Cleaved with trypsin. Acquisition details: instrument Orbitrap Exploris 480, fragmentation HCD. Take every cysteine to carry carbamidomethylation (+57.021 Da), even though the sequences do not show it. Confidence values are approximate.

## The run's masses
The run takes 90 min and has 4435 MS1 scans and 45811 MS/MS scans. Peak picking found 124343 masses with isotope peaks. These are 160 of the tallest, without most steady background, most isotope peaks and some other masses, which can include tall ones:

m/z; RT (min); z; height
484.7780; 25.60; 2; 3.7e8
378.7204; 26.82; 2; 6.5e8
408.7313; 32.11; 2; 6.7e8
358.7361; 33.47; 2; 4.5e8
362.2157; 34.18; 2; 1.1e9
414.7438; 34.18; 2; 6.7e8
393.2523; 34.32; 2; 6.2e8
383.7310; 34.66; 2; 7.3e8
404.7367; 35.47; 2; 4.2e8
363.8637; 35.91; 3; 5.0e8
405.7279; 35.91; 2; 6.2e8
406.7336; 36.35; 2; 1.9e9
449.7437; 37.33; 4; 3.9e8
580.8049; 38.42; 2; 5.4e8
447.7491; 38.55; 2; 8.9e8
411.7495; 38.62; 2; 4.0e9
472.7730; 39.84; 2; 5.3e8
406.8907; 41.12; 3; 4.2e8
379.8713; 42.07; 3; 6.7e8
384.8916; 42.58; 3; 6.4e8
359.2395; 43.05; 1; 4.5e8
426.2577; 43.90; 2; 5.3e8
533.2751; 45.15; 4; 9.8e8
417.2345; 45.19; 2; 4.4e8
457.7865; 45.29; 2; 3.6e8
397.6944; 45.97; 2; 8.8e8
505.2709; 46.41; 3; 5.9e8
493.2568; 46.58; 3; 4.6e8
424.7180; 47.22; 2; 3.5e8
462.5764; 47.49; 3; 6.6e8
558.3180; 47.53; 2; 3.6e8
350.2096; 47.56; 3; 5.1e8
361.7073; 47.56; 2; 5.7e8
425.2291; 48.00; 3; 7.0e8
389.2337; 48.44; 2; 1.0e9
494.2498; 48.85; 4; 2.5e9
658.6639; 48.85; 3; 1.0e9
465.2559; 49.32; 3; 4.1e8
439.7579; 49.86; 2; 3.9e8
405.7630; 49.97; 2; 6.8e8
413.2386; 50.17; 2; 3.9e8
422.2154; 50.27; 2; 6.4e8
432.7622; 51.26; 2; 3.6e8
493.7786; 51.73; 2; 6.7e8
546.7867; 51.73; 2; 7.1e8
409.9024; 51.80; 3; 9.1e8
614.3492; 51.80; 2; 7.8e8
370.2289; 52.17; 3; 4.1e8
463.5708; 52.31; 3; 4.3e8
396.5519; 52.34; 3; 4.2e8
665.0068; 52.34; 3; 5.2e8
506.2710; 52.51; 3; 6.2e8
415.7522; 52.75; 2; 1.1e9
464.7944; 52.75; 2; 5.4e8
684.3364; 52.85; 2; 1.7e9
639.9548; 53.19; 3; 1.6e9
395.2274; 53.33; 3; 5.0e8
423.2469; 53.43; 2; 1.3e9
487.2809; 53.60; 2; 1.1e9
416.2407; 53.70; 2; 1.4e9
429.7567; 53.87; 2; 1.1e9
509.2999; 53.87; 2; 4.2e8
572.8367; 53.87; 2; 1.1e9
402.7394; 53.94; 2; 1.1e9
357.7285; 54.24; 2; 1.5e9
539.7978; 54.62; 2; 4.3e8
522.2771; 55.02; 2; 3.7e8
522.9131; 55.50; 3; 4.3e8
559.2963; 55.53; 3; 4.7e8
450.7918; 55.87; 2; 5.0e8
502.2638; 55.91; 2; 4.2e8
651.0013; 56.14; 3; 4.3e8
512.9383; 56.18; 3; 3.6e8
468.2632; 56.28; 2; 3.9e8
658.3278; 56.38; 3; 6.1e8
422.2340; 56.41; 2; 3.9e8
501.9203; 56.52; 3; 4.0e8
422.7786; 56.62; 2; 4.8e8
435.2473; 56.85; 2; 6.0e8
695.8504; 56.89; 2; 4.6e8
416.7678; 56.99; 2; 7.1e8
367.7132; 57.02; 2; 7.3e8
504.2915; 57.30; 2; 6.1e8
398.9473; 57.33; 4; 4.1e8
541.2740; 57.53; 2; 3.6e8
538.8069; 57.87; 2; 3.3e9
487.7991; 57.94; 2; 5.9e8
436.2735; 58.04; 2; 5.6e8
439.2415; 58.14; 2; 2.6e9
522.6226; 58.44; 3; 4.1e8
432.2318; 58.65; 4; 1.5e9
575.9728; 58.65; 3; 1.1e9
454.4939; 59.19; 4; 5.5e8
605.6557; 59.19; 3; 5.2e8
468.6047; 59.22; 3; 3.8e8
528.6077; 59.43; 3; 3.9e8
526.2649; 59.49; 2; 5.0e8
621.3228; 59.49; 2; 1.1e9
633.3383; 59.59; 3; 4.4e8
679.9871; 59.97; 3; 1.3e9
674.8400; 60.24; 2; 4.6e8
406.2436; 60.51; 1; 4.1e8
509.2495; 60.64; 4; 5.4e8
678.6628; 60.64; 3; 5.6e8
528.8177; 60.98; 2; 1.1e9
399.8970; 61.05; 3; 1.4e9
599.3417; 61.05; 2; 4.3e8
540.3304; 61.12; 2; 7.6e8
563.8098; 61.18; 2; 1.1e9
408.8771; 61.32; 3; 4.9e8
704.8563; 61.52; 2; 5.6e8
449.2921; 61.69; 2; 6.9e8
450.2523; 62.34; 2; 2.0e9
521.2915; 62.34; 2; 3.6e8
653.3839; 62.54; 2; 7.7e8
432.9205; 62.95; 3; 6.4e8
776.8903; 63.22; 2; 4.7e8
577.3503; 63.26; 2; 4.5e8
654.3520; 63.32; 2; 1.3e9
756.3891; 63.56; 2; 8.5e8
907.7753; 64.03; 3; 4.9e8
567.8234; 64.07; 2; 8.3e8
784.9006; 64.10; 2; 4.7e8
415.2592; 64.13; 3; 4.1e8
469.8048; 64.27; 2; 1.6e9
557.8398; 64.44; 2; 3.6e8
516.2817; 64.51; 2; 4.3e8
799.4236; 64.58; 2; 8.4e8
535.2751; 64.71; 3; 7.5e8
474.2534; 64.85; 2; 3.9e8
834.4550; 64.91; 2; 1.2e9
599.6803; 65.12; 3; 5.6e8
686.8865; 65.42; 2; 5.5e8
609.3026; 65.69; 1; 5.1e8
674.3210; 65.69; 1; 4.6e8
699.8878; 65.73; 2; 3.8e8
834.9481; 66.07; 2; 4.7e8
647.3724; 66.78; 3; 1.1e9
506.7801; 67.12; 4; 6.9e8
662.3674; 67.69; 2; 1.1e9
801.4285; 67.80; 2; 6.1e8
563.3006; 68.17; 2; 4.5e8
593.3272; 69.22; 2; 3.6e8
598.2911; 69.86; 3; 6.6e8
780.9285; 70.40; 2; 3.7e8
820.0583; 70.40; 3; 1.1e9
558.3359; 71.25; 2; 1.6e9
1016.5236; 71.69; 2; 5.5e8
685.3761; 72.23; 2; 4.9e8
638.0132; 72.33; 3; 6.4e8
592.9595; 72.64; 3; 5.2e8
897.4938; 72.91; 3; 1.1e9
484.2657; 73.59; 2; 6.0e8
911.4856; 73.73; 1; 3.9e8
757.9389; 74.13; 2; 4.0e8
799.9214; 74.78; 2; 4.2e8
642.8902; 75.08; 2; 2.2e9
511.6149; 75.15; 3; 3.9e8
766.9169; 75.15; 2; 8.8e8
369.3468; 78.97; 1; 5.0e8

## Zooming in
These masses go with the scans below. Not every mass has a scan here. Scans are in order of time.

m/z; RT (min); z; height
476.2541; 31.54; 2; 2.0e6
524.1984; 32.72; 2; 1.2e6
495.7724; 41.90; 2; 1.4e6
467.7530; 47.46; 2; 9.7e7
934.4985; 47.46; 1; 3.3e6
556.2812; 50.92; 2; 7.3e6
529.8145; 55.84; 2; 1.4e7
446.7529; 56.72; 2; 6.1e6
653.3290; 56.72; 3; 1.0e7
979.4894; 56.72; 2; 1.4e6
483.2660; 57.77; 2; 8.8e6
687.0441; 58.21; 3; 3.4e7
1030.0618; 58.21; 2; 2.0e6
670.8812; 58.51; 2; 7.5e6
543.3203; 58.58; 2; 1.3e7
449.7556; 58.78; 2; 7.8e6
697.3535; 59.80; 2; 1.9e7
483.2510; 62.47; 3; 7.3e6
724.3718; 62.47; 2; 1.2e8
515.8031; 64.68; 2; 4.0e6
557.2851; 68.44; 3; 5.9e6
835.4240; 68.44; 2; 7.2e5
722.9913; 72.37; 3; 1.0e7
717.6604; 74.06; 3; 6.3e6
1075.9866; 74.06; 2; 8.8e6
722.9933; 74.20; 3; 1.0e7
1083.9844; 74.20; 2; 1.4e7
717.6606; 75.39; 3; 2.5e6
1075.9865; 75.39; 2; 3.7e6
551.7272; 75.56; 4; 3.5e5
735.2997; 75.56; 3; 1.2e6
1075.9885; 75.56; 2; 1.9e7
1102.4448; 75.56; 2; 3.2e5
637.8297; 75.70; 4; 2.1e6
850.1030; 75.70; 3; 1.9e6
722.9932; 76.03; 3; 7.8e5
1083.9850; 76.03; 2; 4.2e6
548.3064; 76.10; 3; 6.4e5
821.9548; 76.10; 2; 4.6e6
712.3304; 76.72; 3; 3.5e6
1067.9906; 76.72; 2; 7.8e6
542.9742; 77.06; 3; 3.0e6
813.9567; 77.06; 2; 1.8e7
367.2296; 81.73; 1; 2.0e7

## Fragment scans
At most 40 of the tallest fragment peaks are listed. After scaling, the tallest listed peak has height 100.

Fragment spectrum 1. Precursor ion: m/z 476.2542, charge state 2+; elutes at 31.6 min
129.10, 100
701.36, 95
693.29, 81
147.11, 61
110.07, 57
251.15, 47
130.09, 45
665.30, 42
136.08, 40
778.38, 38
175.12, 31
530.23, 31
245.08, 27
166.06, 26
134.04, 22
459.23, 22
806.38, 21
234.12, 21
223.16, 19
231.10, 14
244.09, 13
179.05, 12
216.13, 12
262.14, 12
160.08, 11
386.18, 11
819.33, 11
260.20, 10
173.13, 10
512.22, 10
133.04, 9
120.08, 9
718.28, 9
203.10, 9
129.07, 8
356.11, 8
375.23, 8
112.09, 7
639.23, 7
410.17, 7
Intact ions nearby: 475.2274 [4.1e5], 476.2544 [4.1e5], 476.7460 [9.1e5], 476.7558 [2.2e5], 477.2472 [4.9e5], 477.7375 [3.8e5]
Ion assignments:
imm H: 110.07
imm R-17: 112.09
y1: 175.12
a2: 223.16
b2: 251.15
y3: 375.23
y6: 701.36
Suggested sequence: LHPNDTVR (toss-up, 40%) / IHPNDTVR (long shot, 35%) / anything else (long shot, 25%)
Leucine and isoleucine cannot be told apart here.

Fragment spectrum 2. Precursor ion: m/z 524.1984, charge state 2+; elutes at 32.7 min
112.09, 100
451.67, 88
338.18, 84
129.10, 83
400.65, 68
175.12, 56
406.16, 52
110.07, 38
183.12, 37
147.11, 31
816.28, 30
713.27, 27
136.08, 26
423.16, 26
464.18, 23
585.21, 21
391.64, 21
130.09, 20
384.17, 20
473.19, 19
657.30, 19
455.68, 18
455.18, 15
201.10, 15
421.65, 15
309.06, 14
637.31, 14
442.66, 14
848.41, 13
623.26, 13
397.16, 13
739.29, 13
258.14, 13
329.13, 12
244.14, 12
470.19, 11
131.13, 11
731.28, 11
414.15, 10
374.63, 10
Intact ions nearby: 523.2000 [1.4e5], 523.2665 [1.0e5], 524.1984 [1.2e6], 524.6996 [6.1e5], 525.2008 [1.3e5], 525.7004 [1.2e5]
Ion assignments: no ion series assigned
Suggested sequence: no reliable match

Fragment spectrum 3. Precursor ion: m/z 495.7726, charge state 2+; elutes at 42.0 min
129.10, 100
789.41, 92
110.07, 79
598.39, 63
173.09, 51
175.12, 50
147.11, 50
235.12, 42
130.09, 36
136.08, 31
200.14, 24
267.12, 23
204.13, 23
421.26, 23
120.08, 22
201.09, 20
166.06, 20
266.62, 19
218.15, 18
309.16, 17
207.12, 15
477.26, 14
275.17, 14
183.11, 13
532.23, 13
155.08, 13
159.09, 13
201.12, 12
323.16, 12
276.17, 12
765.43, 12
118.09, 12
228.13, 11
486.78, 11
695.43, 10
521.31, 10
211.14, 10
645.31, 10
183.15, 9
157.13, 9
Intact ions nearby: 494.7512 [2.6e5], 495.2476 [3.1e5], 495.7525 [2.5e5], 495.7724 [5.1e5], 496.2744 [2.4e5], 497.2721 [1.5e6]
Ion assignments:
imm F: 120.08
y1-18: 129.10
y1-17: 130.09
y1: 147.11
a2: 200.14
y2-17: 201.12
y2: 218.15
b2: 228.13
y5: 521.31
Suggested sequence: LNNQGFVAK (near certain, 98%)

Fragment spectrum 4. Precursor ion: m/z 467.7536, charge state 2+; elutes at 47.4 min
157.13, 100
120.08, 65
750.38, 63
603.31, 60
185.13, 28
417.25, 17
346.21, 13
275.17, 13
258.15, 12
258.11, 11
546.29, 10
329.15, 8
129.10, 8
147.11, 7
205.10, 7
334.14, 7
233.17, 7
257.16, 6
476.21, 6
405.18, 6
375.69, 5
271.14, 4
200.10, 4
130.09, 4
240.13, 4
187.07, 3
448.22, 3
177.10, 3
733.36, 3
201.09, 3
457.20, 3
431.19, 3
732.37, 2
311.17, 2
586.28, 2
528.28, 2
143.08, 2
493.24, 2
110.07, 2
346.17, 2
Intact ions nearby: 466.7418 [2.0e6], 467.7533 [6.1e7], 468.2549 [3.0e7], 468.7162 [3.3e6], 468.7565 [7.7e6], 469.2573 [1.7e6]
Ion assignments:
imm F: 120.08
y1-18: 129.10
y1-17: 130.09
AA internal: 143.08
y1: 147.11
a2: 157.13
FG-28 internal: 177.10
b2: 185.13
GE internal: 187.07
AQ internal: 200.10
EA internal: 201.09
FG internal: 205.10
y2-18: 257.16
GEA internal: 258.11
y2-17: 258.15
AAQ internal: 271.14
y2: 275.17
GEAA internal: 329.15
FGE internal: 334.14
y3: 346.21
y7^2: 375.69
FGEA internal: 405.18
y4: 417.25
y5-18: 528.28
y5: 546.29
y6-17: 586.28
y6: 603.31
y7-18: 732.37
y7-17: 733.36
y7: 750.38
Suggested sequence: ALFGEAAQK (near certain, 99%)

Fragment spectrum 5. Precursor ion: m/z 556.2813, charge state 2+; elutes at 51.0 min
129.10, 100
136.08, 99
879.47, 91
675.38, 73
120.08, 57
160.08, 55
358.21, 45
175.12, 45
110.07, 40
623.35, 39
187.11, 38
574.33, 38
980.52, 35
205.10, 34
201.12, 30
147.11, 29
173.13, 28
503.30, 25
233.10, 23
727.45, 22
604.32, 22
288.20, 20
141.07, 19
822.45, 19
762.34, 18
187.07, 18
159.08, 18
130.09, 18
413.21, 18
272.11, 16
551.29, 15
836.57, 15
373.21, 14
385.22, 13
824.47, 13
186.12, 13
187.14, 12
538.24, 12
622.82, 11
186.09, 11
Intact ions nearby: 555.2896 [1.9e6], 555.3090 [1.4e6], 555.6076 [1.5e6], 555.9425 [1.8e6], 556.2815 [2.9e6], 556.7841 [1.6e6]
Ion assignments:
imm F: 120.08
y1: 175.12
a2: 205.10
b2: 233.10
b3-18: 272.11
y2: 288.20
y4: 503.30
b5: 538.24
y5: 574.33
y6: 675.38
y7: 822.45
y8: 879.47
y9: 980.52
Suggested sequence: MTGFTASQIR (near certain, 99%)

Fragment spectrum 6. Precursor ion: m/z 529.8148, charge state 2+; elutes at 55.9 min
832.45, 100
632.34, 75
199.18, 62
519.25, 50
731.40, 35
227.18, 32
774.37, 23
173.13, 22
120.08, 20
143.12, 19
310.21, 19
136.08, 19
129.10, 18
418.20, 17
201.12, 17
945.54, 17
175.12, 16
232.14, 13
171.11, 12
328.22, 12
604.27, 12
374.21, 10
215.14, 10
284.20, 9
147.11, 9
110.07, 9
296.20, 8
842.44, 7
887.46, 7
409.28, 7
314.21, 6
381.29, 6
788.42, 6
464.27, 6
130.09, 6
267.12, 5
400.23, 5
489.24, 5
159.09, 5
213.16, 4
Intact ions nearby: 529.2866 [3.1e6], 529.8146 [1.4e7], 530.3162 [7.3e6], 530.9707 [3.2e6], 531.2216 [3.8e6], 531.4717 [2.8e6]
Ion assignments:
TV-28 internal: 173.13
y1: 175.12
a2: 199.18
TV internal: 201.12
VL internal: 213.16
LT internal: 215.14
b2: 227.18
y2: 232.14
LTV-18 internal: 296.20
b3-18: 310.21
LTV internal: 314.21
b3: 328.22
b4-18: 409.28
y4: 418.20
y9-18^2: 464.27
y5: 519.25
y6: 632.34
y7: 731.40
y8: 832.45
y9: 945.54
Suggested sequence: ILTVLTGEGR (near certain, 99%)

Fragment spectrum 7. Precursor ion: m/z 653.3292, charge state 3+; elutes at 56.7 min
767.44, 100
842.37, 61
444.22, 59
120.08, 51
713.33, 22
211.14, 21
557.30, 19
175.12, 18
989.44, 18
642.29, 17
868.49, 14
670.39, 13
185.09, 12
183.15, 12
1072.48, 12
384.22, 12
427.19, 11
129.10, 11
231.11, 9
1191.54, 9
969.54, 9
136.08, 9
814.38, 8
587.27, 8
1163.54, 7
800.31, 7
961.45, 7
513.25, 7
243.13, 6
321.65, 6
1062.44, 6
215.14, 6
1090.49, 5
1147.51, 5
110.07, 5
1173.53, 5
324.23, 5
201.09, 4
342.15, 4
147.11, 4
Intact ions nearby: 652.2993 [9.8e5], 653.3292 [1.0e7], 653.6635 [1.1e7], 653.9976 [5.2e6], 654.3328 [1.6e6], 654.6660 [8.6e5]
Ion assignments:
imm F: 120.08
y1: 175.12
PL-28 internal: 183.15
EA internal: 201.09
PL internal: 211.14
b5^2: 321.65
PLI internal: 324.23
y7^2: 384.22
y4-17: 427.19
y4: 444.22
b4: 513.25
y5: 557.30
b10-18^2: 587.27
b5: 642.29
y6: 670.39
b6: 713.33
y7: 767.44
a7: 814.38
b7: 842.37
y8: 868.49
a8: 961.45
y9: 969.54
b8: 989.44
b9-18: 1072.48
b9: 1090.49
a10: 1163.54
b10-18: 1173.53
b10: 1191.54
Suggested sequence: RNNQEAEFTTPLIPGDR (near certain, 99%)

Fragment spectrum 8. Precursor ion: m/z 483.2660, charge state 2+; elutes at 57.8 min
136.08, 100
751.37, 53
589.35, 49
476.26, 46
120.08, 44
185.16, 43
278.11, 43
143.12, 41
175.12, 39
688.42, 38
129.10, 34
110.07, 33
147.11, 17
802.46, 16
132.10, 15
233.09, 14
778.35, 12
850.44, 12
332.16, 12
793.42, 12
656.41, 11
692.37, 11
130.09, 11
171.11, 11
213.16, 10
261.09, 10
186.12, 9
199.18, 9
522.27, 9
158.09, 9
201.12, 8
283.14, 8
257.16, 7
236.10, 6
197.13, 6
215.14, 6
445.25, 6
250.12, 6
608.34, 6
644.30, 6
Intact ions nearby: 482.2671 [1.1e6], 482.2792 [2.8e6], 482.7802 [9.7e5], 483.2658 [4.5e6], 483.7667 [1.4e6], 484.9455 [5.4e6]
Ion assignments:
imm Y: 136.08
y1-17: 158.09
y1: 175.12
VI-28 internal: 185.16
VI internal: 213.16
a2: 250.12
y2-17: 257.16
b2-17: 261.09
b2: 278.11
y4: 476.26
y5: 589.35
y6: 688.42
y7: 802.46
Suggested sequence: YNVIAMVR (near certain, 99%)

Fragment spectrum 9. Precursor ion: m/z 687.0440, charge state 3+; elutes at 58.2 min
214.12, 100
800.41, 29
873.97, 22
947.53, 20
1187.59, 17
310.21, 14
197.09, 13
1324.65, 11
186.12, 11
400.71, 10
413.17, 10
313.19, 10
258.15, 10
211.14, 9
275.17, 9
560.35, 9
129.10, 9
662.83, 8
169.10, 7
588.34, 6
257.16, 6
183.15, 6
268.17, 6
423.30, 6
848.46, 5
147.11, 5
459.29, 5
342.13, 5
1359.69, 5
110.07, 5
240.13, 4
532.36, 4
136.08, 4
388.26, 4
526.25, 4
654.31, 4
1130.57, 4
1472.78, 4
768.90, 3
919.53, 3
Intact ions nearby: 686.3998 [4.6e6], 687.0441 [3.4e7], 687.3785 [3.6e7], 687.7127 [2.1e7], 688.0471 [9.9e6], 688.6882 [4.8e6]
Ion assignments:
imm H: 110.07
y1-18: 129.10
y1: 147.11
PI-28 internal: 183.15
a2: 186.12
b2-17: 197.09
PI internal: 211.14
b2: 214.12
y2-18: 257.16
y2-17: 258.15
y2: 275.17
VPI internal: 310.21
b3: 313.19
PDE internal: 342.13
y3: 388.26
y7^2: 400.71
PDEA internal: 413.17
PIVL internal: 423.30
y4: 459.29
PDEAI internal: 526.25
PIVLH internal: 560.35
y5: 588.34
y13-17^2: 654.31
y13^2: 662.83
y15^2: 768.90
y7: 800.41
y17^2: 873.97
y11: 1130.57
y12: 1187.59
y13: 1324.65
Suggested sequence: VNVPIVLHGSSGVPDEAIQK (near certain, 99%)

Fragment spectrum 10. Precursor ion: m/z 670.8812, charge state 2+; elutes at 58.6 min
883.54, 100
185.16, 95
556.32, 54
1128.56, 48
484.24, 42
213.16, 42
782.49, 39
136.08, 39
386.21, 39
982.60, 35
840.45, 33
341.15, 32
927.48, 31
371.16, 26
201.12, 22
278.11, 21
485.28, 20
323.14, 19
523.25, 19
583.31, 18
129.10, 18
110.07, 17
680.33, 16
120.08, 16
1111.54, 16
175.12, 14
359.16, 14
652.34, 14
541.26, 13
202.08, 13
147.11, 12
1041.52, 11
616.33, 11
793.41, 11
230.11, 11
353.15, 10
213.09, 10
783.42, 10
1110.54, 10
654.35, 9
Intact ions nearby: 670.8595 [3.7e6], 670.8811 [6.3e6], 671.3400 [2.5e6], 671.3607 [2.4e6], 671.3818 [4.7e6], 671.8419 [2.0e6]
Ion assignments:
y1: 175.12
b2-18: 213.09
b3-18: 341.15
b3: 359.16
y4: 386.21
y5: 485.28
b5-18: 541.26
y6: 556.32
b6-18: 654.35
y8: 782.49
y9: 883.54
y10: 982.60
Suggested sequence: ETQVTLIAVGPGR (near certain, 99%)

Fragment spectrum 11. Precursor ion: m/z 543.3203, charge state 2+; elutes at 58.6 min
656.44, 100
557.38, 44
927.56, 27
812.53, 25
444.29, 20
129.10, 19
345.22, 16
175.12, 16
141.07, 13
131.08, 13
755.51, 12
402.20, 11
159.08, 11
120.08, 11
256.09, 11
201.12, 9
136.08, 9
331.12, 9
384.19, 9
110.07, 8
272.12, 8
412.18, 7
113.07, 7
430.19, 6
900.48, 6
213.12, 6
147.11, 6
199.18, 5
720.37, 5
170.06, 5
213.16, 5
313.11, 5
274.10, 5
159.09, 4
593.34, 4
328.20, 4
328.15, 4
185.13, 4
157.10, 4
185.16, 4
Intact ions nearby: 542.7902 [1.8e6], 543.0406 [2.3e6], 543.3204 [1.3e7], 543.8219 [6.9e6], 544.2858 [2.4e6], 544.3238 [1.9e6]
Ion assignments:
GV-28 internal: 129.10
a2: 131.08
b2-18: 141.07
GV internal: 157.10
b2: 159.08
y1: 175.12
VL-28 internal: 185.16
VL internal: 213.16
b3-18: 256.09
DGV internal: 272.12
b3: 274.10
b4-18: 313.11
y3-17: 328.20
b4: 331.12
y3: 345.22
a5: 402.20
b5-18: 412.18
b5: 430.19
y4: 444.29
y5: 557.38
y6: 656.44
y7: 755.51
y8: 812.53
y9: 927.56
Suggested sequence: GTDGVVLVGIR (near certain, 99%)

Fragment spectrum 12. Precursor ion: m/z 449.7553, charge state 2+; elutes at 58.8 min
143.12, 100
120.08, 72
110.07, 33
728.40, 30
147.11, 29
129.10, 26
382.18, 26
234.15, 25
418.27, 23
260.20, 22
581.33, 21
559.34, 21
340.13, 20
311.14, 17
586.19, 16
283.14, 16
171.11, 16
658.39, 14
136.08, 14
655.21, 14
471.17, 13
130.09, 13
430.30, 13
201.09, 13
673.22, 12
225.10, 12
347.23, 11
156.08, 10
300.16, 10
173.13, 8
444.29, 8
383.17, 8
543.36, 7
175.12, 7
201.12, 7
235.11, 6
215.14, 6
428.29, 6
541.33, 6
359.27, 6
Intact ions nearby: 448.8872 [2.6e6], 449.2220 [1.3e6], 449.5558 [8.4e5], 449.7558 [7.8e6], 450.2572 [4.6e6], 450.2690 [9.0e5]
Ion assignments:
imm F: 120.08
y1-18: 129.10
y1-17: 130.09
imm Y: 136.08
a2: 143.12
y1: 147.11
b2: 171.11
y4-17^2: 201.12
y2: 234.15
YA internal: 235.11
FY-28 internal: 283.14
FY internal: 311.14
y3: 347.23
FYA internal: 382.18
y4: 418.27
y5: 581.33
y6: 728.40
Suggested sequence: GIFYALSK (near certain, 98%)
Further peaks fit a co-eluting peptide: HSDMDSLEAVLK (3+, m/z 448.89): b2 225.10, y2 260.20, b3 340.13, y3 359.27, y4 430.30, b4 471.17, y5 559.34, b5 586.19, b6 673.22

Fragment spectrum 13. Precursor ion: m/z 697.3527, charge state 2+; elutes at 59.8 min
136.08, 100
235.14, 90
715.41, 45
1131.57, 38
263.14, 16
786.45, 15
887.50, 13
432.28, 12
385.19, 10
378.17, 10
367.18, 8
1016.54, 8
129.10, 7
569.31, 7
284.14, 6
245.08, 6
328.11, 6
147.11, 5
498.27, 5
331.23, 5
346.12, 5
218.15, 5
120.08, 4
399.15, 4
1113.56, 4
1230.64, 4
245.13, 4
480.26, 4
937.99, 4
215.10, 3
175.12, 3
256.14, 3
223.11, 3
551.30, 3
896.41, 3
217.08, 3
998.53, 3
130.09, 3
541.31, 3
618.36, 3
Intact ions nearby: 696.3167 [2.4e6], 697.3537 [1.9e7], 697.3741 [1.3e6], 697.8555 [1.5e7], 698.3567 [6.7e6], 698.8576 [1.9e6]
Ion assignments:
y1-18: 129.10
y1-17: 130.09
imm Y: 136.08
y1: 147.11
VD internal: 215.10
DE-28 internal: 217.08
y2: 218.15
a2: 235.14
DE internal: 245.08
PW-28 internal: 256.14
b2: 263.14
PW internal: 284.14
DET-18 internal: 328.11
y3: 331.23
DET internal: 346.12
PWT-18 internal: 367.18
b3: 378.17
PWT internal: 385.19
y4: 432.28
PWTL internal: 498.27
PWTLA internal: 569.31
y5: 618.36
y6: 715.41
y7: 786.45
y8: 887.50
y9-18: 998.53
y9: 1016.54
y10-18: 1113.56
y10: 1131.57
y11: 1230.64
Suggested sequence: YVDETAPWTLAK (near certain, 99%)

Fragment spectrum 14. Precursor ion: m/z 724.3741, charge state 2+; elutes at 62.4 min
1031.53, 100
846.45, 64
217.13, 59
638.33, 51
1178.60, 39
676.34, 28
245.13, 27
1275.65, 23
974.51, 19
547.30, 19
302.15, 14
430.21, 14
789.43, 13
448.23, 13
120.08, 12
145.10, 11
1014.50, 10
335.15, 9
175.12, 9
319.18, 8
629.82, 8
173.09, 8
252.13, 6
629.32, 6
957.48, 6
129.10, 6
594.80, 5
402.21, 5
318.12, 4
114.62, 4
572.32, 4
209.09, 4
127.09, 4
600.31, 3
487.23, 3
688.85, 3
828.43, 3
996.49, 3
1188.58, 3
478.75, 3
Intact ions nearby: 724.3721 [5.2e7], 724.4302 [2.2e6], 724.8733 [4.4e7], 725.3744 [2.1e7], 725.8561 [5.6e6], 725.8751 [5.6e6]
Ion assignments:
imm F: 120.08
a2: 145.10
b2: 173.09
y1: 175.12
PF-28 internal: 217.13
PF internal: 245.13
b3-18: 252.13
PFG internal: 302.15
y2-17: 318.12
y2: 335.15
PFGQ internal: 430.21
y3: 448.23
y8-18^2: 478.75
PFGQG internal: 487.23
y4: 547.30
PFGQGL internal: 600.31
y11-18^2: 629.32
y11-17^2: 629.82
y11^2: 638.33
y5: 676.34
y12^2: 688.85
y6: 789.43
y7: 846.45
y8-17: 957.48
y8: 974.51
y9-17: 1014.50
y9: 1031.53
y10: 1178.60
y11: 1275.65
Suggested sequence: ATPFGQGLEVICR (near certain, 99%)

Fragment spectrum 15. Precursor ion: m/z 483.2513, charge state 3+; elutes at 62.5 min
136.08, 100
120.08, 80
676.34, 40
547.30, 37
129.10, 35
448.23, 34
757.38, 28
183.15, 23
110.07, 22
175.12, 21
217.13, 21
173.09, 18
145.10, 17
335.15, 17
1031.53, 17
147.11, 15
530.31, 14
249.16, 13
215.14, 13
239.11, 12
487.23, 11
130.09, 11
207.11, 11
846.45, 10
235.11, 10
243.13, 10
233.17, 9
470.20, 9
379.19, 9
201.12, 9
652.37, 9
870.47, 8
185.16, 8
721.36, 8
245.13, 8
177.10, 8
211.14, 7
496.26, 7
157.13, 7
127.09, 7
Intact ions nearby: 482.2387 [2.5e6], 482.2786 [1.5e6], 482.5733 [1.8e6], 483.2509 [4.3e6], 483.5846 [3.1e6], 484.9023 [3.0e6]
The same neutral mass as scan 14, in a different charge state and at about the same time. Shared peaks include scan 14's b2, y1, y2, y3, y4, y5, y7 and y9.
Ion assignments:
imm F: 120.08
a2: 145.10
b2: 173.09
y1: 175.12
y2: 335.15
y3: 448.23
PFGQG internal: 487.23
y4: 547.30
y5: 676.34
y7: 846.45
y9: 1031.53
Suggested sequence: ATPFGQGLEVICR (near certain, 99%)

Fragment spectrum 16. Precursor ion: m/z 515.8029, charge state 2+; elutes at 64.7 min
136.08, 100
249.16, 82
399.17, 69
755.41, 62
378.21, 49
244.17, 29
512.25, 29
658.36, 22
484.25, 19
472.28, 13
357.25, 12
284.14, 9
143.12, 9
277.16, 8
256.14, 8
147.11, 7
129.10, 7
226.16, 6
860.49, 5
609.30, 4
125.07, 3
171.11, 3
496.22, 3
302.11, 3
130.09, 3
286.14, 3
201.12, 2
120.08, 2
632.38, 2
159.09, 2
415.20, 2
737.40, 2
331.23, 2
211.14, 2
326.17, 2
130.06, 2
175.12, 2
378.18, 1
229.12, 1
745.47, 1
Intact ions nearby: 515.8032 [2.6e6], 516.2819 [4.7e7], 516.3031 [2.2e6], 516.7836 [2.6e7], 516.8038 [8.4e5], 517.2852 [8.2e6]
Ion assignments:
y1-18: 129.10
y1-17: 130.09
a2: 143.12
y1: 147.11
b2: 171.11
b3: 286.14
y3: 331.23
y6: 632.38
y7: 745.47
y8: 860.49
Suggested sequence: AVDLGMIALK (very likely, 90%)

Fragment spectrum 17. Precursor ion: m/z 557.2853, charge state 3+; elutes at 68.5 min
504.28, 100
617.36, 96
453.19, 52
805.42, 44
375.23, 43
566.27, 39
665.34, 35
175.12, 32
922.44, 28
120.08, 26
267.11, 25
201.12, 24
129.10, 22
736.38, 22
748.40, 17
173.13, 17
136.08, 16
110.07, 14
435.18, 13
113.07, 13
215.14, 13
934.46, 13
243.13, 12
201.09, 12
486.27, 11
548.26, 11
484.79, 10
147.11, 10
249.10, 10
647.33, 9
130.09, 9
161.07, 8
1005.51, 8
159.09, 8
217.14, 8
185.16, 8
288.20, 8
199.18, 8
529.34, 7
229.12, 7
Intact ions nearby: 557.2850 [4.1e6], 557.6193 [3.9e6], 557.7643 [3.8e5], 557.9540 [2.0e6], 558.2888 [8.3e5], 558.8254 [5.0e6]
Ion assignments:
imm H: 110.07
imm W: 159.09
SL-28 internal: 173.13
y1: 175.12
AE internal: 201.09
SL internal: 201.12
LE-28 internal: 215.14
LE internal: 243.13
b2-18: 249.10
b2: 267.11
y2: 288.20
y3: 375.23
b3-18: 435.18
b3: 453.19
y4-18: 486.27
y4: 504.28
b4-18: 548.26
b4: 566.27
y5: 617.36
b5-18: 647.33
b5: 665.34
b6: 736.38
y6: 748.40
y7: 805.42
b8: 922.44
y8: 934.46
y9: 1005.51
Suggested sequence: EHWLVAEGMLESLR (near certain, 99%)

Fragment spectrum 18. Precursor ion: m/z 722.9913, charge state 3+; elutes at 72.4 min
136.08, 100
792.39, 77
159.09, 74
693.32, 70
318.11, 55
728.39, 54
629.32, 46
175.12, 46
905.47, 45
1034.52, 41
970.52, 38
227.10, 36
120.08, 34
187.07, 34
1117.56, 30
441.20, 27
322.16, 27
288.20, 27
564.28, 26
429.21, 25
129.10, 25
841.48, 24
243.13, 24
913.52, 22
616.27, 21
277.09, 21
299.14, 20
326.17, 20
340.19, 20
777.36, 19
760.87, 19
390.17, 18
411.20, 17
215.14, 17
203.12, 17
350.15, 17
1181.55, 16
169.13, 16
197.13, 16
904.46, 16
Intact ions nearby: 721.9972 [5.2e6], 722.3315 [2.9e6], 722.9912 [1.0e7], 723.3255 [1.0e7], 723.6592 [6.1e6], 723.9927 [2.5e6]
Ion assignments:
y1: 175.12
b2: 187.07
y2: 288.20
b3: 318.11
PEL internal: 340.19
ELM[+15.9949] internal: 390.17
y4: 564.28
PELM[+15.9949]E internal: 616.27
y5-64: 629.32
y5: 693.32
y6-64: 728.39
y12^2: 760.87
y6: 792.39
y7-64: 841.48
y7: 905.47
y8-64: 970.52
y8: 1034.52
y9-64: 1117.56
y9: 1181.55
Suggested sequence: ADMVDDPELM[+15.9949]ELVEM[+15.9949]EIR (near certain, 99%)

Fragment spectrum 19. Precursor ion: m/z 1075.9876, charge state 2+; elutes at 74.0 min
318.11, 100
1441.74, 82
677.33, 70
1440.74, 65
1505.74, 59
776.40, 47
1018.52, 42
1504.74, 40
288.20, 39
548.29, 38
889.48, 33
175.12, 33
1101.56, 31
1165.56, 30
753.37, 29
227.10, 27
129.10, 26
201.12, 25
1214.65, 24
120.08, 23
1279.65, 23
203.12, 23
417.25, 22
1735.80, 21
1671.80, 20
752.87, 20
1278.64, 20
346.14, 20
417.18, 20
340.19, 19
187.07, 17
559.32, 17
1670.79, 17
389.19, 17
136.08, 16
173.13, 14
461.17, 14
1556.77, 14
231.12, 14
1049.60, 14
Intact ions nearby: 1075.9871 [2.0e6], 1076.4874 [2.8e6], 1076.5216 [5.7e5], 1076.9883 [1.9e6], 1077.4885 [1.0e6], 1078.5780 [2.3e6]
Against scan 18, the neutral mass is about 15.99 Da lighter. Shared peaks include scan 18's b2, b3, y1 and y2. Shifted by that mass: that scan's y4 to 548.29, y5 to 677.33, y6 to 776.40, y7 to 889.48, y8 to 1018.52.
Ion assignments:
y1: 175.12
b2: 187.07
MV-28 internal: 203.12
PE internal: 227.10
MV internal: 231.12
y2: 288.20
b3: 318.11
PEL internal: 340.19
DMV internal: 346.14
a4: 389.19
b4: 417.18
y3: 417.25
DMVD internal: 461.17
y4: 548.29
y5: 677.33
y12^2: 752.87
y12^2 iso1: 753.37
y6: 776.40
y7: 889.48
y8: 1018.52
y9-64: 1101.56
y9: 1165.56
y10-64: 1214.65
y10: 1278.64
y10 iso1: 1279.65
y12-64: 1440.74
y12-64 iso1: 1441.74
y12: 1504.74
y12 iso1: 1505.74
y14-64: 1670.79
y14-64 iso1: 1671.80
Suggested sequence: ADMVDDPELM[+15.9949]ELVEMEIR (near certain, 99%)

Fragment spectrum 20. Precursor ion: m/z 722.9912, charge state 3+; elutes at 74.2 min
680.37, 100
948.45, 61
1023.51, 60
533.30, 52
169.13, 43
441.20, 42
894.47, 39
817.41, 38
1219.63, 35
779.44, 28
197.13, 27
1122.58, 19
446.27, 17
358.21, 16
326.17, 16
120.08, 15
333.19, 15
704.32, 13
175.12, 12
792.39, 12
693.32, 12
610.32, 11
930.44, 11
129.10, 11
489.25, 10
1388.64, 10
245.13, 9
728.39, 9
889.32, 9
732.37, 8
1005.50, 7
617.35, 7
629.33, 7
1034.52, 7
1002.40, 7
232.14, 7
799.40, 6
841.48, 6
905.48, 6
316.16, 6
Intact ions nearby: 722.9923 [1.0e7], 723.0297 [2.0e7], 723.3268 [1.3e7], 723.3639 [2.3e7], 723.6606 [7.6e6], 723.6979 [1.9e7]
The same precursor as scan 18, but 2 min later. A modification may sit on another residue here, which would move the fragments between the two sites. The peaks in common include scan 18's y1, y5, y6, y7 and y8.
Ion assignments:
y1: 175.12
y5-64: 629.33
y5: 693.32
y6-64: 728.39
y6: 792.39
y7-64: 841.48
b8: 889.32
y7: 905.48
b9: 1002.40
y8: 1034.52
Suggested sequence: ADM[+15.9949]VDDPELMELVEM[+15.9949]EIR (very likely, 85%) / anything else (long shot, 15%)

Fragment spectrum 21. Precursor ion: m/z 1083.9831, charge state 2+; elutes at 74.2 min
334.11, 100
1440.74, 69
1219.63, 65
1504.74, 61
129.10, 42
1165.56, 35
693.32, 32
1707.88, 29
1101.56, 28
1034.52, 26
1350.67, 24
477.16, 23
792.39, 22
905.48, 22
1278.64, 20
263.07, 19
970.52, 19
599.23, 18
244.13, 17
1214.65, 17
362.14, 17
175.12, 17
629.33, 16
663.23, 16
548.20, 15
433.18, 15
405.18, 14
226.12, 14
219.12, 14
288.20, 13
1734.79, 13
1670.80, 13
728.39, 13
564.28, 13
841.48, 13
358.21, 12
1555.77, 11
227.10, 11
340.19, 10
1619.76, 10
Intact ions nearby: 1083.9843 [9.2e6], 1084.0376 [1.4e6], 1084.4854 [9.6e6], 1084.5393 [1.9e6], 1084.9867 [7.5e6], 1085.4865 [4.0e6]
The same neutral mass as scan 20, in a different charge state and at about the same time. Recurring here: that scan's y1, y5, y6, y7 and y8.
Ion assignments:
y1: 175.12
PE internal: 227.10
DM[+15.9949] internal: 263.07
y2: 288.20
b3: 334.11
PEL internal: 340.19
DM[+15.9949]V internal: 362.14
a4: 405.18
b4: 433.18
DM[+15.9949]VD internal: 477.16
b5: 548.20
y4: 564.28
b6-64: 599.23
y5-64: 629.33
b6: 663.23
y5: 693.32
y6-64: 728.39
y6: 792.39
y7-64: 841.48
y7: 905.48
y8-64: 970.52
y8: 1034.52
y9-64: 1101.56
y9: 1165.56
y10-64: 1214.65
y10: 1278.64
y12-64: 1440.74
y12: 1504.74
y13-64: 1555.77
y13: 1619.76
y14-64: 1670.80
y14: 1734.79
Suggested sequence: ADM[+15.9949]VDDPELMELVEM[+15.9949]EIR (near certain, 99%)

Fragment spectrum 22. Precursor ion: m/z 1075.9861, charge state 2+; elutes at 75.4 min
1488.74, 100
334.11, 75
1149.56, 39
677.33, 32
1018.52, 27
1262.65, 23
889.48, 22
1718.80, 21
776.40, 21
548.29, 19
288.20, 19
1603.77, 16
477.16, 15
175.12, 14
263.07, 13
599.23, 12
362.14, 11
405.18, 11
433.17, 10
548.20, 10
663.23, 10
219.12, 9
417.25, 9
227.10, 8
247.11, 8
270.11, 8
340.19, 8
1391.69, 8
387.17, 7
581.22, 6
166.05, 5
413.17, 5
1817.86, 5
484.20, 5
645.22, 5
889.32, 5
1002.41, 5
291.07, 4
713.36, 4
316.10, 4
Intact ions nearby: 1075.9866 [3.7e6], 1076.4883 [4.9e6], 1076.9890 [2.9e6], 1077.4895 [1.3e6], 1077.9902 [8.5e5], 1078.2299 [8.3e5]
Same precursor as scan 19. A modification may sit on another residue here, which would move the fragments between the two sites. The peaks in common include scan 19's y1, y2, y3, y4, y5, y6, y7 and y8.
Ion assignments:
y1: 175.12
M[+15.9949]V-28 internal: 219.12
PE internal: 227.10
M[+15.9949]V internal: 247.11
DM[+15.9949] internal: 263.07
b3-64: 270.11
y2: 288.20
b3-18: 316.10
b3: 334.11
PEL internal: 340.19
DM[+15.9949]V internal: 362.14
a4: 405.18
y3: 417.25
b4: 433.17
DM[+15.9949]VD internal: 477.16
b5-64: 484.20
b5: 548.20
y4: 548.29
b6-64: 599.23
b6-18: 645.22
b6: 663.23
y5: 677.33
PELMEL internal: 713.36
y6: 776.40
b8: 889.32
y7: 889.48
b9: 1002.41
y8: 1018.52
y9: 1149.56
y10: 1262.65
y11: 1391.69
y12: 1488.74
y13: 1603.77
y14: 1718.80
y15: 1817.86
Suggested sequence: ADM[+15.9949]VDDPELMELVEMEIR (near certain, 99%)

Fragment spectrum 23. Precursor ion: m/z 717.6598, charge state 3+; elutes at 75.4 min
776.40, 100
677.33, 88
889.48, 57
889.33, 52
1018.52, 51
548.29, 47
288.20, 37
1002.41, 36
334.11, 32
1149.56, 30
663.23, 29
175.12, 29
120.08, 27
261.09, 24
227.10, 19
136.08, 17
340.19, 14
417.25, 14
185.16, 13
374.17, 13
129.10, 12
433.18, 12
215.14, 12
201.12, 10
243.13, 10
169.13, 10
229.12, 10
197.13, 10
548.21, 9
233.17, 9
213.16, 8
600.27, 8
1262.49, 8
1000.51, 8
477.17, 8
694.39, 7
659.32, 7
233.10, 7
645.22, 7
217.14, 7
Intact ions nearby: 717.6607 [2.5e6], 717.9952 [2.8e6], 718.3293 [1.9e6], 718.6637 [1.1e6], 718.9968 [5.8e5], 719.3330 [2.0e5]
Same neutral mass as scan 22, at another charge and at about the same time. The peaks in common include that scan's y2, y3, y4, y5, y6, y7, y8 and y9.
Ion assignments:
y1: 175.12
LV-28 internal: 185.16
VE-28 internal: 201.12
LV internal: 213.16
EL-28 internal: 215.14
PE internal: 227.10
VE internal: 229.12
ME-28 internal: 233.10
EL internal: 243.13
ME internal: 261.09
y2: 288.20
b3: 334.11
PEL internal: 340.19
ELM internal: 374.17
y3: 417.25
b4: 433.18
DM[+15.9949]VD internal: 477.17
b5: 548.21
y4: 548.29
PELME internal: 600.27
b6-18: 645.22
y5-18: 659.32
b6: 663.23
y5: 677.33
y6: 776.40
b8: 889.33
y7: 889.48
y8-18: 1000.51
b9: 1002.41
y8: 1018.52
y9: 1149.56
b11: 1262.49
Suggested sequence: ADM[+15.9949]VDDPELMELVEMEIR (near certain, 99%)

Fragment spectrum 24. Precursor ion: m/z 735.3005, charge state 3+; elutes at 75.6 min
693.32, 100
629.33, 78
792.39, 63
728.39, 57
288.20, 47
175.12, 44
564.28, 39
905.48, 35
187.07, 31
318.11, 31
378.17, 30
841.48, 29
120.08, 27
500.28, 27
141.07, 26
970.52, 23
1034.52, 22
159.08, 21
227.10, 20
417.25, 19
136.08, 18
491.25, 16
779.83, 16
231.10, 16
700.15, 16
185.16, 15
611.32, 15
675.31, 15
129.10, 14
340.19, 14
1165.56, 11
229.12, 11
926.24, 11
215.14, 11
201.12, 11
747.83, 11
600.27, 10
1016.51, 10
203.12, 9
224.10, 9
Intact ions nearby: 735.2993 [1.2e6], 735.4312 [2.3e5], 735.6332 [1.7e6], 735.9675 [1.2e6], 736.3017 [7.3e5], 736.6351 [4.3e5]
Against scan 18, the neutral mass is about 36.93 Da heavier. Recurring here: that scan's b3, y1, y2, y4, y5, y6, y7 and y8.
Ion assignments:
a2: 159.08
y1: 175.12
b2: 187.07
VE-28 internal: 201.12
PE internal: 227.10
VE internal: 229.12
y2: 288.20
b3: 318.11
PEL internal: 340.19
y3: 417.25
y4-64: 500.28
y4: 564.28
PELME internal: 600.27
y5-64: 629.33
y5-18: 675.31
y5: 693.32
b6: 700.15
y6-64: 728.39
y6: 792.39
y7-64: 841.48
y7: 905.48
b8: 926.24
y8-64: 970.52
y8-18: 1016.51
y8: 1034.52
y9: 1165.56
Suggested sequence: ADMVDDPELMELVEM[+15.9949]EIR with an iron(III) ion in place of three protons (+52.911 Da); the site is not settled (very likely, 90%)

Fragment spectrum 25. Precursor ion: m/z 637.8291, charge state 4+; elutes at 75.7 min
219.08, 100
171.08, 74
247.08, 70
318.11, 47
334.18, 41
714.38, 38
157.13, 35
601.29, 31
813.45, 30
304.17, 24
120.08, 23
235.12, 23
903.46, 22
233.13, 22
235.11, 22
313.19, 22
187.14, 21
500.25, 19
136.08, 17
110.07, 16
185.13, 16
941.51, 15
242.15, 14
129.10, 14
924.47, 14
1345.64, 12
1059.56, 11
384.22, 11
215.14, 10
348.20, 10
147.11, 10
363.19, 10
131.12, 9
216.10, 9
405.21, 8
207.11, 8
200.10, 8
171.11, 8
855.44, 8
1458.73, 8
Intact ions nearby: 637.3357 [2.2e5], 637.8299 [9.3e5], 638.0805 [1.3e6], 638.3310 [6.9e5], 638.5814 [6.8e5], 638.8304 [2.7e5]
Ion assignments:
imm H: 110.07
y1-18: 129.10
y1: 147.11
AL-28 internal: 157.13
LG internal: 171.11
AL internal: 185.13
LT-28 internal: 187.14
QA internal: 200.10
LT internal: 215.14
a2: 219.08
PH internal: 235.12
LQ internal: 242.15
b2: 247.08
ALQ internal: 313.19
b3: 318.11
LPH internal: 348.20
y3: 363.19
ALQA internal: 384.22
y4: 500.25
y5: 601.29
y6: 714.38
y7: 813.45
y16^2: 903.46
y8-17: 924.47
y8: 941.51
y19^2: 1059.56
y12: 1345.64
y13: 1458.73
Suggested sequence: DMALQALPHLLGESMQVLTHTDK (near certain, 99%)

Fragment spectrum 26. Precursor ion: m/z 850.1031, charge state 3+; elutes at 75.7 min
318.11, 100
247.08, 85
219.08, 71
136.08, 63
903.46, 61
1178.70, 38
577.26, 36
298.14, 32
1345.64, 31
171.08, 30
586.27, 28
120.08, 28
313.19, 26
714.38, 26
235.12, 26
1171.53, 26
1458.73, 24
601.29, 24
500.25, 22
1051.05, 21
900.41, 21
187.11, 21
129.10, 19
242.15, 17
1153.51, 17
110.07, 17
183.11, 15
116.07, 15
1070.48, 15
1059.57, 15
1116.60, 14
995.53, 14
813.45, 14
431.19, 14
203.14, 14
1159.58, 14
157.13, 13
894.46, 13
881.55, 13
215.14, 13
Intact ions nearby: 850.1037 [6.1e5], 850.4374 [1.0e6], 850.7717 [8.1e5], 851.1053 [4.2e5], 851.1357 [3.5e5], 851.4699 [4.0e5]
The same neutral mass as scan 25, at another charge and at about the same time. Recurring here: scan 25's b3, y4, y5, y6, y7, y12, y13 and y16^2.
Ion assignments:
imm H: 110.07
y1-18: 129.10
LT internal: 215.14
a2: 219.08
PH internal: 235.12
LQ internal: 242.15
b2: 247.08
ALQ internal: 313.19
b3: 318.11
b4: 431.19
y4: 500.25
y5: 601.29
y6: 714.38
y7: 813.45
y16-18^2: 894.46
y16^2: 903.46
y18^2: 995.53
y19-17^2: 1051.05
y10: 1159.58
y12: 1345.64
y13: 1458.73
Suggested sequence: DMALQALPHLLGESMQVLTHTDK (near certain, 99%)

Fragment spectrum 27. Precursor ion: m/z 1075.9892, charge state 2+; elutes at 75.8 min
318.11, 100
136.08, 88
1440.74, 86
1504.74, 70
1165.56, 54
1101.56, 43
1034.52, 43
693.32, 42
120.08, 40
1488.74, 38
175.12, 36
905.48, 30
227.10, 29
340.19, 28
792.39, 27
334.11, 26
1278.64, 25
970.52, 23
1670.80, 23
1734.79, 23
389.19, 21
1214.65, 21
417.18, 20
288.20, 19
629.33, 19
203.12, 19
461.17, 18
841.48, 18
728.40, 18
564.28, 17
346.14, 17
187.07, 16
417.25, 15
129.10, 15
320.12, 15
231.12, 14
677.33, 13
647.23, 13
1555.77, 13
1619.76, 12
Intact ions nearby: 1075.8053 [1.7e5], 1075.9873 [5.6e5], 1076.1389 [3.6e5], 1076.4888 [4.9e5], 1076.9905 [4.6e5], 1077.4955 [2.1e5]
Same precursor as scan 19, but 2 min later. A modification may sit on another residue here, which would move the fragments between the two sites. The peaks in common include scan 19's b3, b4, y1, y2, y3, y9, y10 and y12.
Ion assignments:
y1: 175.12
b2: 187.07
MV-28 internal: 203.12
PE internal: 227.10
MV internal: 231.12
y2: 288.20
b3: 318.11
PEL internal: 340.19
DMV internal: 346.14
a4: 389.19
b4: 417.18
y3: 417.25
DMVD internal: 461.17
y4: 564.28
y5-64: 629.33
b6: 647.23
y5: 693.32
y6-64: 728.40
y6: 792.39
y7-64: 841.48
y7: 905.48
y8-64: 970.52
y8: 1034.52
y9-64: 1101.56
y9: 1165.56
y10: 1278.64
y12-64: 1440.74
y12: 1504.74
y13-64: 1555.77
y13: 1619.76
y14-64: 1670.80
y14: 1734.79
Suggested sequence: ADMVDDPELMELVEM[+15.9949]EIR (near certain, 99%)

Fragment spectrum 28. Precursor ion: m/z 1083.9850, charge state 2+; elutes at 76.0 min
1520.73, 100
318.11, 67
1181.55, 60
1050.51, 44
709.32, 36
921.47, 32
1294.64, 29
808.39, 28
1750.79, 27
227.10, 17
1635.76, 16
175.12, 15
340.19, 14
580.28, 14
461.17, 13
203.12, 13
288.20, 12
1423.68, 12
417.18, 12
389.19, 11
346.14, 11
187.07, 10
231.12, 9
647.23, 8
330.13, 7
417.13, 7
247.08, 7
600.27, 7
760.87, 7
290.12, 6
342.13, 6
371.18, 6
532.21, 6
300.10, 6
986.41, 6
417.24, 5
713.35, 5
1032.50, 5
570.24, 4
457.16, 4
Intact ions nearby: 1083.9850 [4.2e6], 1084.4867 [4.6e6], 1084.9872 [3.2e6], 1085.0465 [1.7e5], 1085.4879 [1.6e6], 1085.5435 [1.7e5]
Same neutral mass as scan 18, at another charge, but 4 min later. Recurring here: scan 18's b2, b3, y1, y2, y9 and y12^2.
Ion assignments:
y1: 175.12
b2: 187.07
MV-28 internal: 203.12
PE internal: 227.10
MV internal: 231.12
DM internal: 247.08
y2: 288.20
a3: 290.12
b3-18: 300.10
b3: 318.11
VDD internal: 330.13
PEL internal: 340.19
DPE internal: 342.13
DMV internal: 346.14
a4: 389.19
b4: 417.18
y3: 417.24
DDPE internal: 457.16
DMVD internal: 461.17
b5: 532.21
b6: 647.23
y12^2: 760.87
b9: 986.41
y9: 1181.55
y10: 1294.64
y11: 1423.68
y12: 1520.73
y13: 1635.76
y14: 1750.79
Suggested sequence: ADMVDDPELM[+15.9949]ELVEM[+15.9949]EIR (near certain, 99%)

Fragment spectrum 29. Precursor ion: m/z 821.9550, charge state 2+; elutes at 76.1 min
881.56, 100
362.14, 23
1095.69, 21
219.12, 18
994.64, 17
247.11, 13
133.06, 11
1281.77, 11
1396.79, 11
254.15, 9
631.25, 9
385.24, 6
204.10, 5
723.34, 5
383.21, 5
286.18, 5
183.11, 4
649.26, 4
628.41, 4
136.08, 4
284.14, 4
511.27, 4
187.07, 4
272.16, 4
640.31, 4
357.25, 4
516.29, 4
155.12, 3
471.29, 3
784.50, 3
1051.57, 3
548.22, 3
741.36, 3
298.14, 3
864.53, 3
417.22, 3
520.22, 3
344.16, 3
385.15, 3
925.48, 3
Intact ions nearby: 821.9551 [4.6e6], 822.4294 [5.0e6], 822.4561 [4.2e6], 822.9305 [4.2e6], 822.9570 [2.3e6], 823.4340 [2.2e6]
Ion assignments:
b2-64: 183.11
a2: 219.12
b2: 247.11
PGV internal: 254.15
b3-64: 298.14
b3: 362.14
a4: 520.22
b4: 548.22
y6: 628.41
b5-18: 631.25
b5: 649.26
y8: 784.50
y9-17: 864.53
y9: 881.56
y10: 994.64
y11: 1095.69
y12: 1281.77
y13: 1396.79
Suggested sequence: M[+15.9949]VDWTIPGVAVILGR (near certain, 99%)

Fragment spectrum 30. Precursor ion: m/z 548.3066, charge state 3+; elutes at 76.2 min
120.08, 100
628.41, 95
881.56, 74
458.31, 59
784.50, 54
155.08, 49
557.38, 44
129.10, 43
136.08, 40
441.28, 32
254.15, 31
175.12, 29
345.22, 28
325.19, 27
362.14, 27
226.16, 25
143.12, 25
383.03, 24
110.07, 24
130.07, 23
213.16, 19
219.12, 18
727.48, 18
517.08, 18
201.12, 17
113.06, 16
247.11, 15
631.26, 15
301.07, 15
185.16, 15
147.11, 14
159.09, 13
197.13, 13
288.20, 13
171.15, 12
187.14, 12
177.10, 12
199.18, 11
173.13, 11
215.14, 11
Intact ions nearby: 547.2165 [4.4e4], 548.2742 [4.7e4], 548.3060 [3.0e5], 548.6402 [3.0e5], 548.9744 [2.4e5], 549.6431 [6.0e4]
The same neutral mass as scan 29, at another charge and at about the same time. The peaks in common include scan 29's b2, b3, y6, y8 and y9.
Ion assignments:
PG internal: 155.08
imm W: 159.09
y1: 175.12
VI-28 internal: 185.16
TI-28 internal: 187.14
TI-18 internal: 197.13
VI internal: 213.16
TI internal: 215.14
a2: 219.12
b2: 247.11
PGV internal: 254.15
PGVA internal: 325.19
y3: 345.22
b3: 362.14
y9^2: 441.28
y4: 458.31
y5: 557.38
y6: 628.41
b5-18: 631.26
y7: 727.48
y8: 784.50
y9: 881.56
Suggested sequence: M[+15.9949]VDWTIPGVAVILGR (near certain, 99%)

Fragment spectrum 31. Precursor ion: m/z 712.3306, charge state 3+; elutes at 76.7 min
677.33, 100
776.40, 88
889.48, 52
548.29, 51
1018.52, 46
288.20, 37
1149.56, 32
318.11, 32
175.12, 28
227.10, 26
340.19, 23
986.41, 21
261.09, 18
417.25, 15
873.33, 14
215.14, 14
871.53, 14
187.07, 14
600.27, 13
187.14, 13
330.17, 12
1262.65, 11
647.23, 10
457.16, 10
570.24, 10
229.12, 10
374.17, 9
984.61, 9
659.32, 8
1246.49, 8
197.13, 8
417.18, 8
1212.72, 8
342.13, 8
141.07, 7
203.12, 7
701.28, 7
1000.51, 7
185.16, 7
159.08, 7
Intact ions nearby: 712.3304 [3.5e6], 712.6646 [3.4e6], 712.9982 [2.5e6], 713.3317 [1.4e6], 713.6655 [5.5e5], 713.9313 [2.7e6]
Compared with scan 23, the neutral mass is about 15.99 Da lighter. The peaks in common include scan 23's y2, y3, y4, y5, y6, y7, y8 and y9. Moved by the same mass: scan 23's b3 to 318.11, b4 to 417.18, b6 to 647.23, b8 to 873.33, b9 to 986.41.
Ion assignments:
a2: 159.08
y1: 175.12
b2: 187.07
PE internal: 227.10
VE internal: 229.12
ME internal: 261.09
y2: 288.20
b3: 318.11
y5-18^2: 330.17
PEL internal: 340.19
DPE internal: 342.13
ELM internal: 374.17
b4: 417.18
y3: 417.25
DDPE internal: 457.16
y4: 548.29
PELME internal: 600.27
b6: 647.23
y5-18: 659.32
y5: 677.33
y6: 776.40
b8: 873.33
y7: 889.48
b9: 986.41
y8-18: 1000.51
y8: 1018.52
y9: 1149.56
b11: 1246.49
y10: 1262.65
Suggested sequence: ADMVDDPELMELVEMEIR (near certain, 99%)

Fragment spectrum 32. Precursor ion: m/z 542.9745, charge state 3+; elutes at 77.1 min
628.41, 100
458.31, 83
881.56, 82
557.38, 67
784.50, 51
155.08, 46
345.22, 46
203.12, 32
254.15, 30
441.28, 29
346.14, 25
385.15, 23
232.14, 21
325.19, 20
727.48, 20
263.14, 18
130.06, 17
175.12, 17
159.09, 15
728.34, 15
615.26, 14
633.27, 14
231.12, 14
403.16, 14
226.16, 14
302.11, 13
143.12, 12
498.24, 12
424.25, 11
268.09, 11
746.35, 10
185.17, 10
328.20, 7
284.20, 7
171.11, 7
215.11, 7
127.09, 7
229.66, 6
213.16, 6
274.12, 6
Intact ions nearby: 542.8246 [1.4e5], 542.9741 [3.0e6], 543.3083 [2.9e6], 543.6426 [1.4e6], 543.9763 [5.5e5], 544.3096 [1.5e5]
Against scan 29, this peptide measures about 15.99 Da lighter. Shared peaks include that scan's y6, y8 and y9. Moved by the same mass: that scan's b2 to 231.12, b3 to 346.14, b5 to 633.27.
Ion assignments:
PG-28 internal: 127.09
VA-28 internal: 143.12
PG internal: 155.08
imm W: 159.09
VA internal: 171.11
y1: 175.12
VI-28 internal: 185.17
a2: 203.12
VI internal: 213.16
y2-17: 215.11
y4^2: 229.66
b2: 231.12
y2: 232.14
PGV internal: 254.15
DW-28 internal: 274.12
AVI internal: 284.20
DW internal: 302.11
PGVA internal: 325.19
y3-17: 328.20
y3: 345.22
b3: 346.14
DWT-18 internal: 385.15
DWT internal: 403.16
PGVAV internal: 424.25
y9^2: 441.28
y4: 458.31
y5: 557.38
b5-18: 615.26
y6: 628.41
b5: 633.27
y7: 727.48
b6-18: 728.34
b6: 746.35
y8: 784.50
y9: 881.56
Suggested sequence: MVDWTIPGVAVILGR (near certain, 99%)

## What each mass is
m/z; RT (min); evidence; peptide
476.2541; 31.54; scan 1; LHPNDTVR (only a guess)
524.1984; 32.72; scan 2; unassigned
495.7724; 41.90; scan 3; LNNQGFVAK
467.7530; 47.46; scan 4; ALFGEAAQK
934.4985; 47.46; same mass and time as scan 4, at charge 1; ALFGEAAQK
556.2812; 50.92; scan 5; MTGFTASQIR
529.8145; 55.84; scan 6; ILTVLTGEGR
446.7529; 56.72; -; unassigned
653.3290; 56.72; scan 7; RNNQEAEFTTPLIPGDR
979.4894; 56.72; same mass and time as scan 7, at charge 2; RNNQEAEFTTPLIPGDR
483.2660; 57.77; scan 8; YNVIAMVR
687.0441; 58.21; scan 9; VNVPIVLHGSSGVPDEAIQK
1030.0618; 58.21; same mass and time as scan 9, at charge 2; VNVPIVLHGSSGVPDEAIQK
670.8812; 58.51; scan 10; ETQVTLIAVGPGR
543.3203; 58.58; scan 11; GTDGVVLVGIR
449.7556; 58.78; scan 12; GIFYALSK
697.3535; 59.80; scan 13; YVDETAPWTLAK
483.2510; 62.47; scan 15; ATPFGQGLEVICR
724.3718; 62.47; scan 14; ATPFGQGLEVICR
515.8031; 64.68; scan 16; AVDLGMIALK
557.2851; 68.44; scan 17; EHWLVAEGMLESLR
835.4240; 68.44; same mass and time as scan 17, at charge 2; EHWLVAEGMLESLR
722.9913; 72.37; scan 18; ADMVDDPELM[+15.9949]ELVEM[+15.9949]EIR
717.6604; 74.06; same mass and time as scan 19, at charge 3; ADMVDDPELM[+15.9949]ELVEMEIR
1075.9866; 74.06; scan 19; ADMVDDPELM[+15.9949]ELVEMEIR
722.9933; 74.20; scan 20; ADM[+15.9949]VDDPELMELVEM[+15.9949]EIR
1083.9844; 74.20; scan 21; ADM[+15.9949]VDDPELMELVEM[+15.9949]EIR
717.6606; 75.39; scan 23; ADM[+15.9949]VDDPELMELVEMEIR
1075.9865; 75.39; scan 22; ADM[+15.9949]VDDPELMELVEMEIR
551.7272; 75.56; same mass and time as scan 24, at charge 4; ADMVDDPELMELVEM[+15.9949]EIR plus an iron(III) ion in place of three protons (+52.911 Da), site not determined
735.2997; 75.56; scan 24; ADMVDDPELMELVEM[+15.9949]EIR with an iron(III) ion in place of three protons (+52.911 Da) (unlocalised)
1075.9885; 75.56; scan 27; ADMVDDPELMELVEM[+15.9949]EIR
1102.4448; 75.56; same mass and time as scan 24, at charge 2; ADMVDDPELMELVEM[+15.9949]EIR plus an iron(III) ion in place of three protons (+52.911 Da), site not determined
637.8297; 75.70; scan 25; DMALQALPHLLGESMQVLTHTDK
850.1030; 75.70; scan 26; DMALQALPHLLGESMQVLTHTDK
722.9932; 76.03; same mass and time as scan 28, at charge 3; ADMVDDPELM[+15.9949]ELVEM[+15.9949]EIR
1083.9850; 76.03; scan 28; ADMVDDPELM[+15.9949]ELVEM[+15.9949]EIR
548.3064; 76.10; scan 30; M[+15.9949]VDWTIPGVAVILGR
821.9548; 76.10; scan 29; M[+15.9949]VDWTIPGVAVILGR
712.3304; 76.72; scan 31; ADMVDDPELMELVEMEIR
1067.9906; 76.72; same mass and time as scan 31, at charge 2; ADMVDDPELMELVEMEIR
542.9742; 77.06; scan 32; MVDWTIPGVAVILGR
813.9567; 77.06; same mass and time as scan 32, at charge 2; MVDWTIPGVAVILGR
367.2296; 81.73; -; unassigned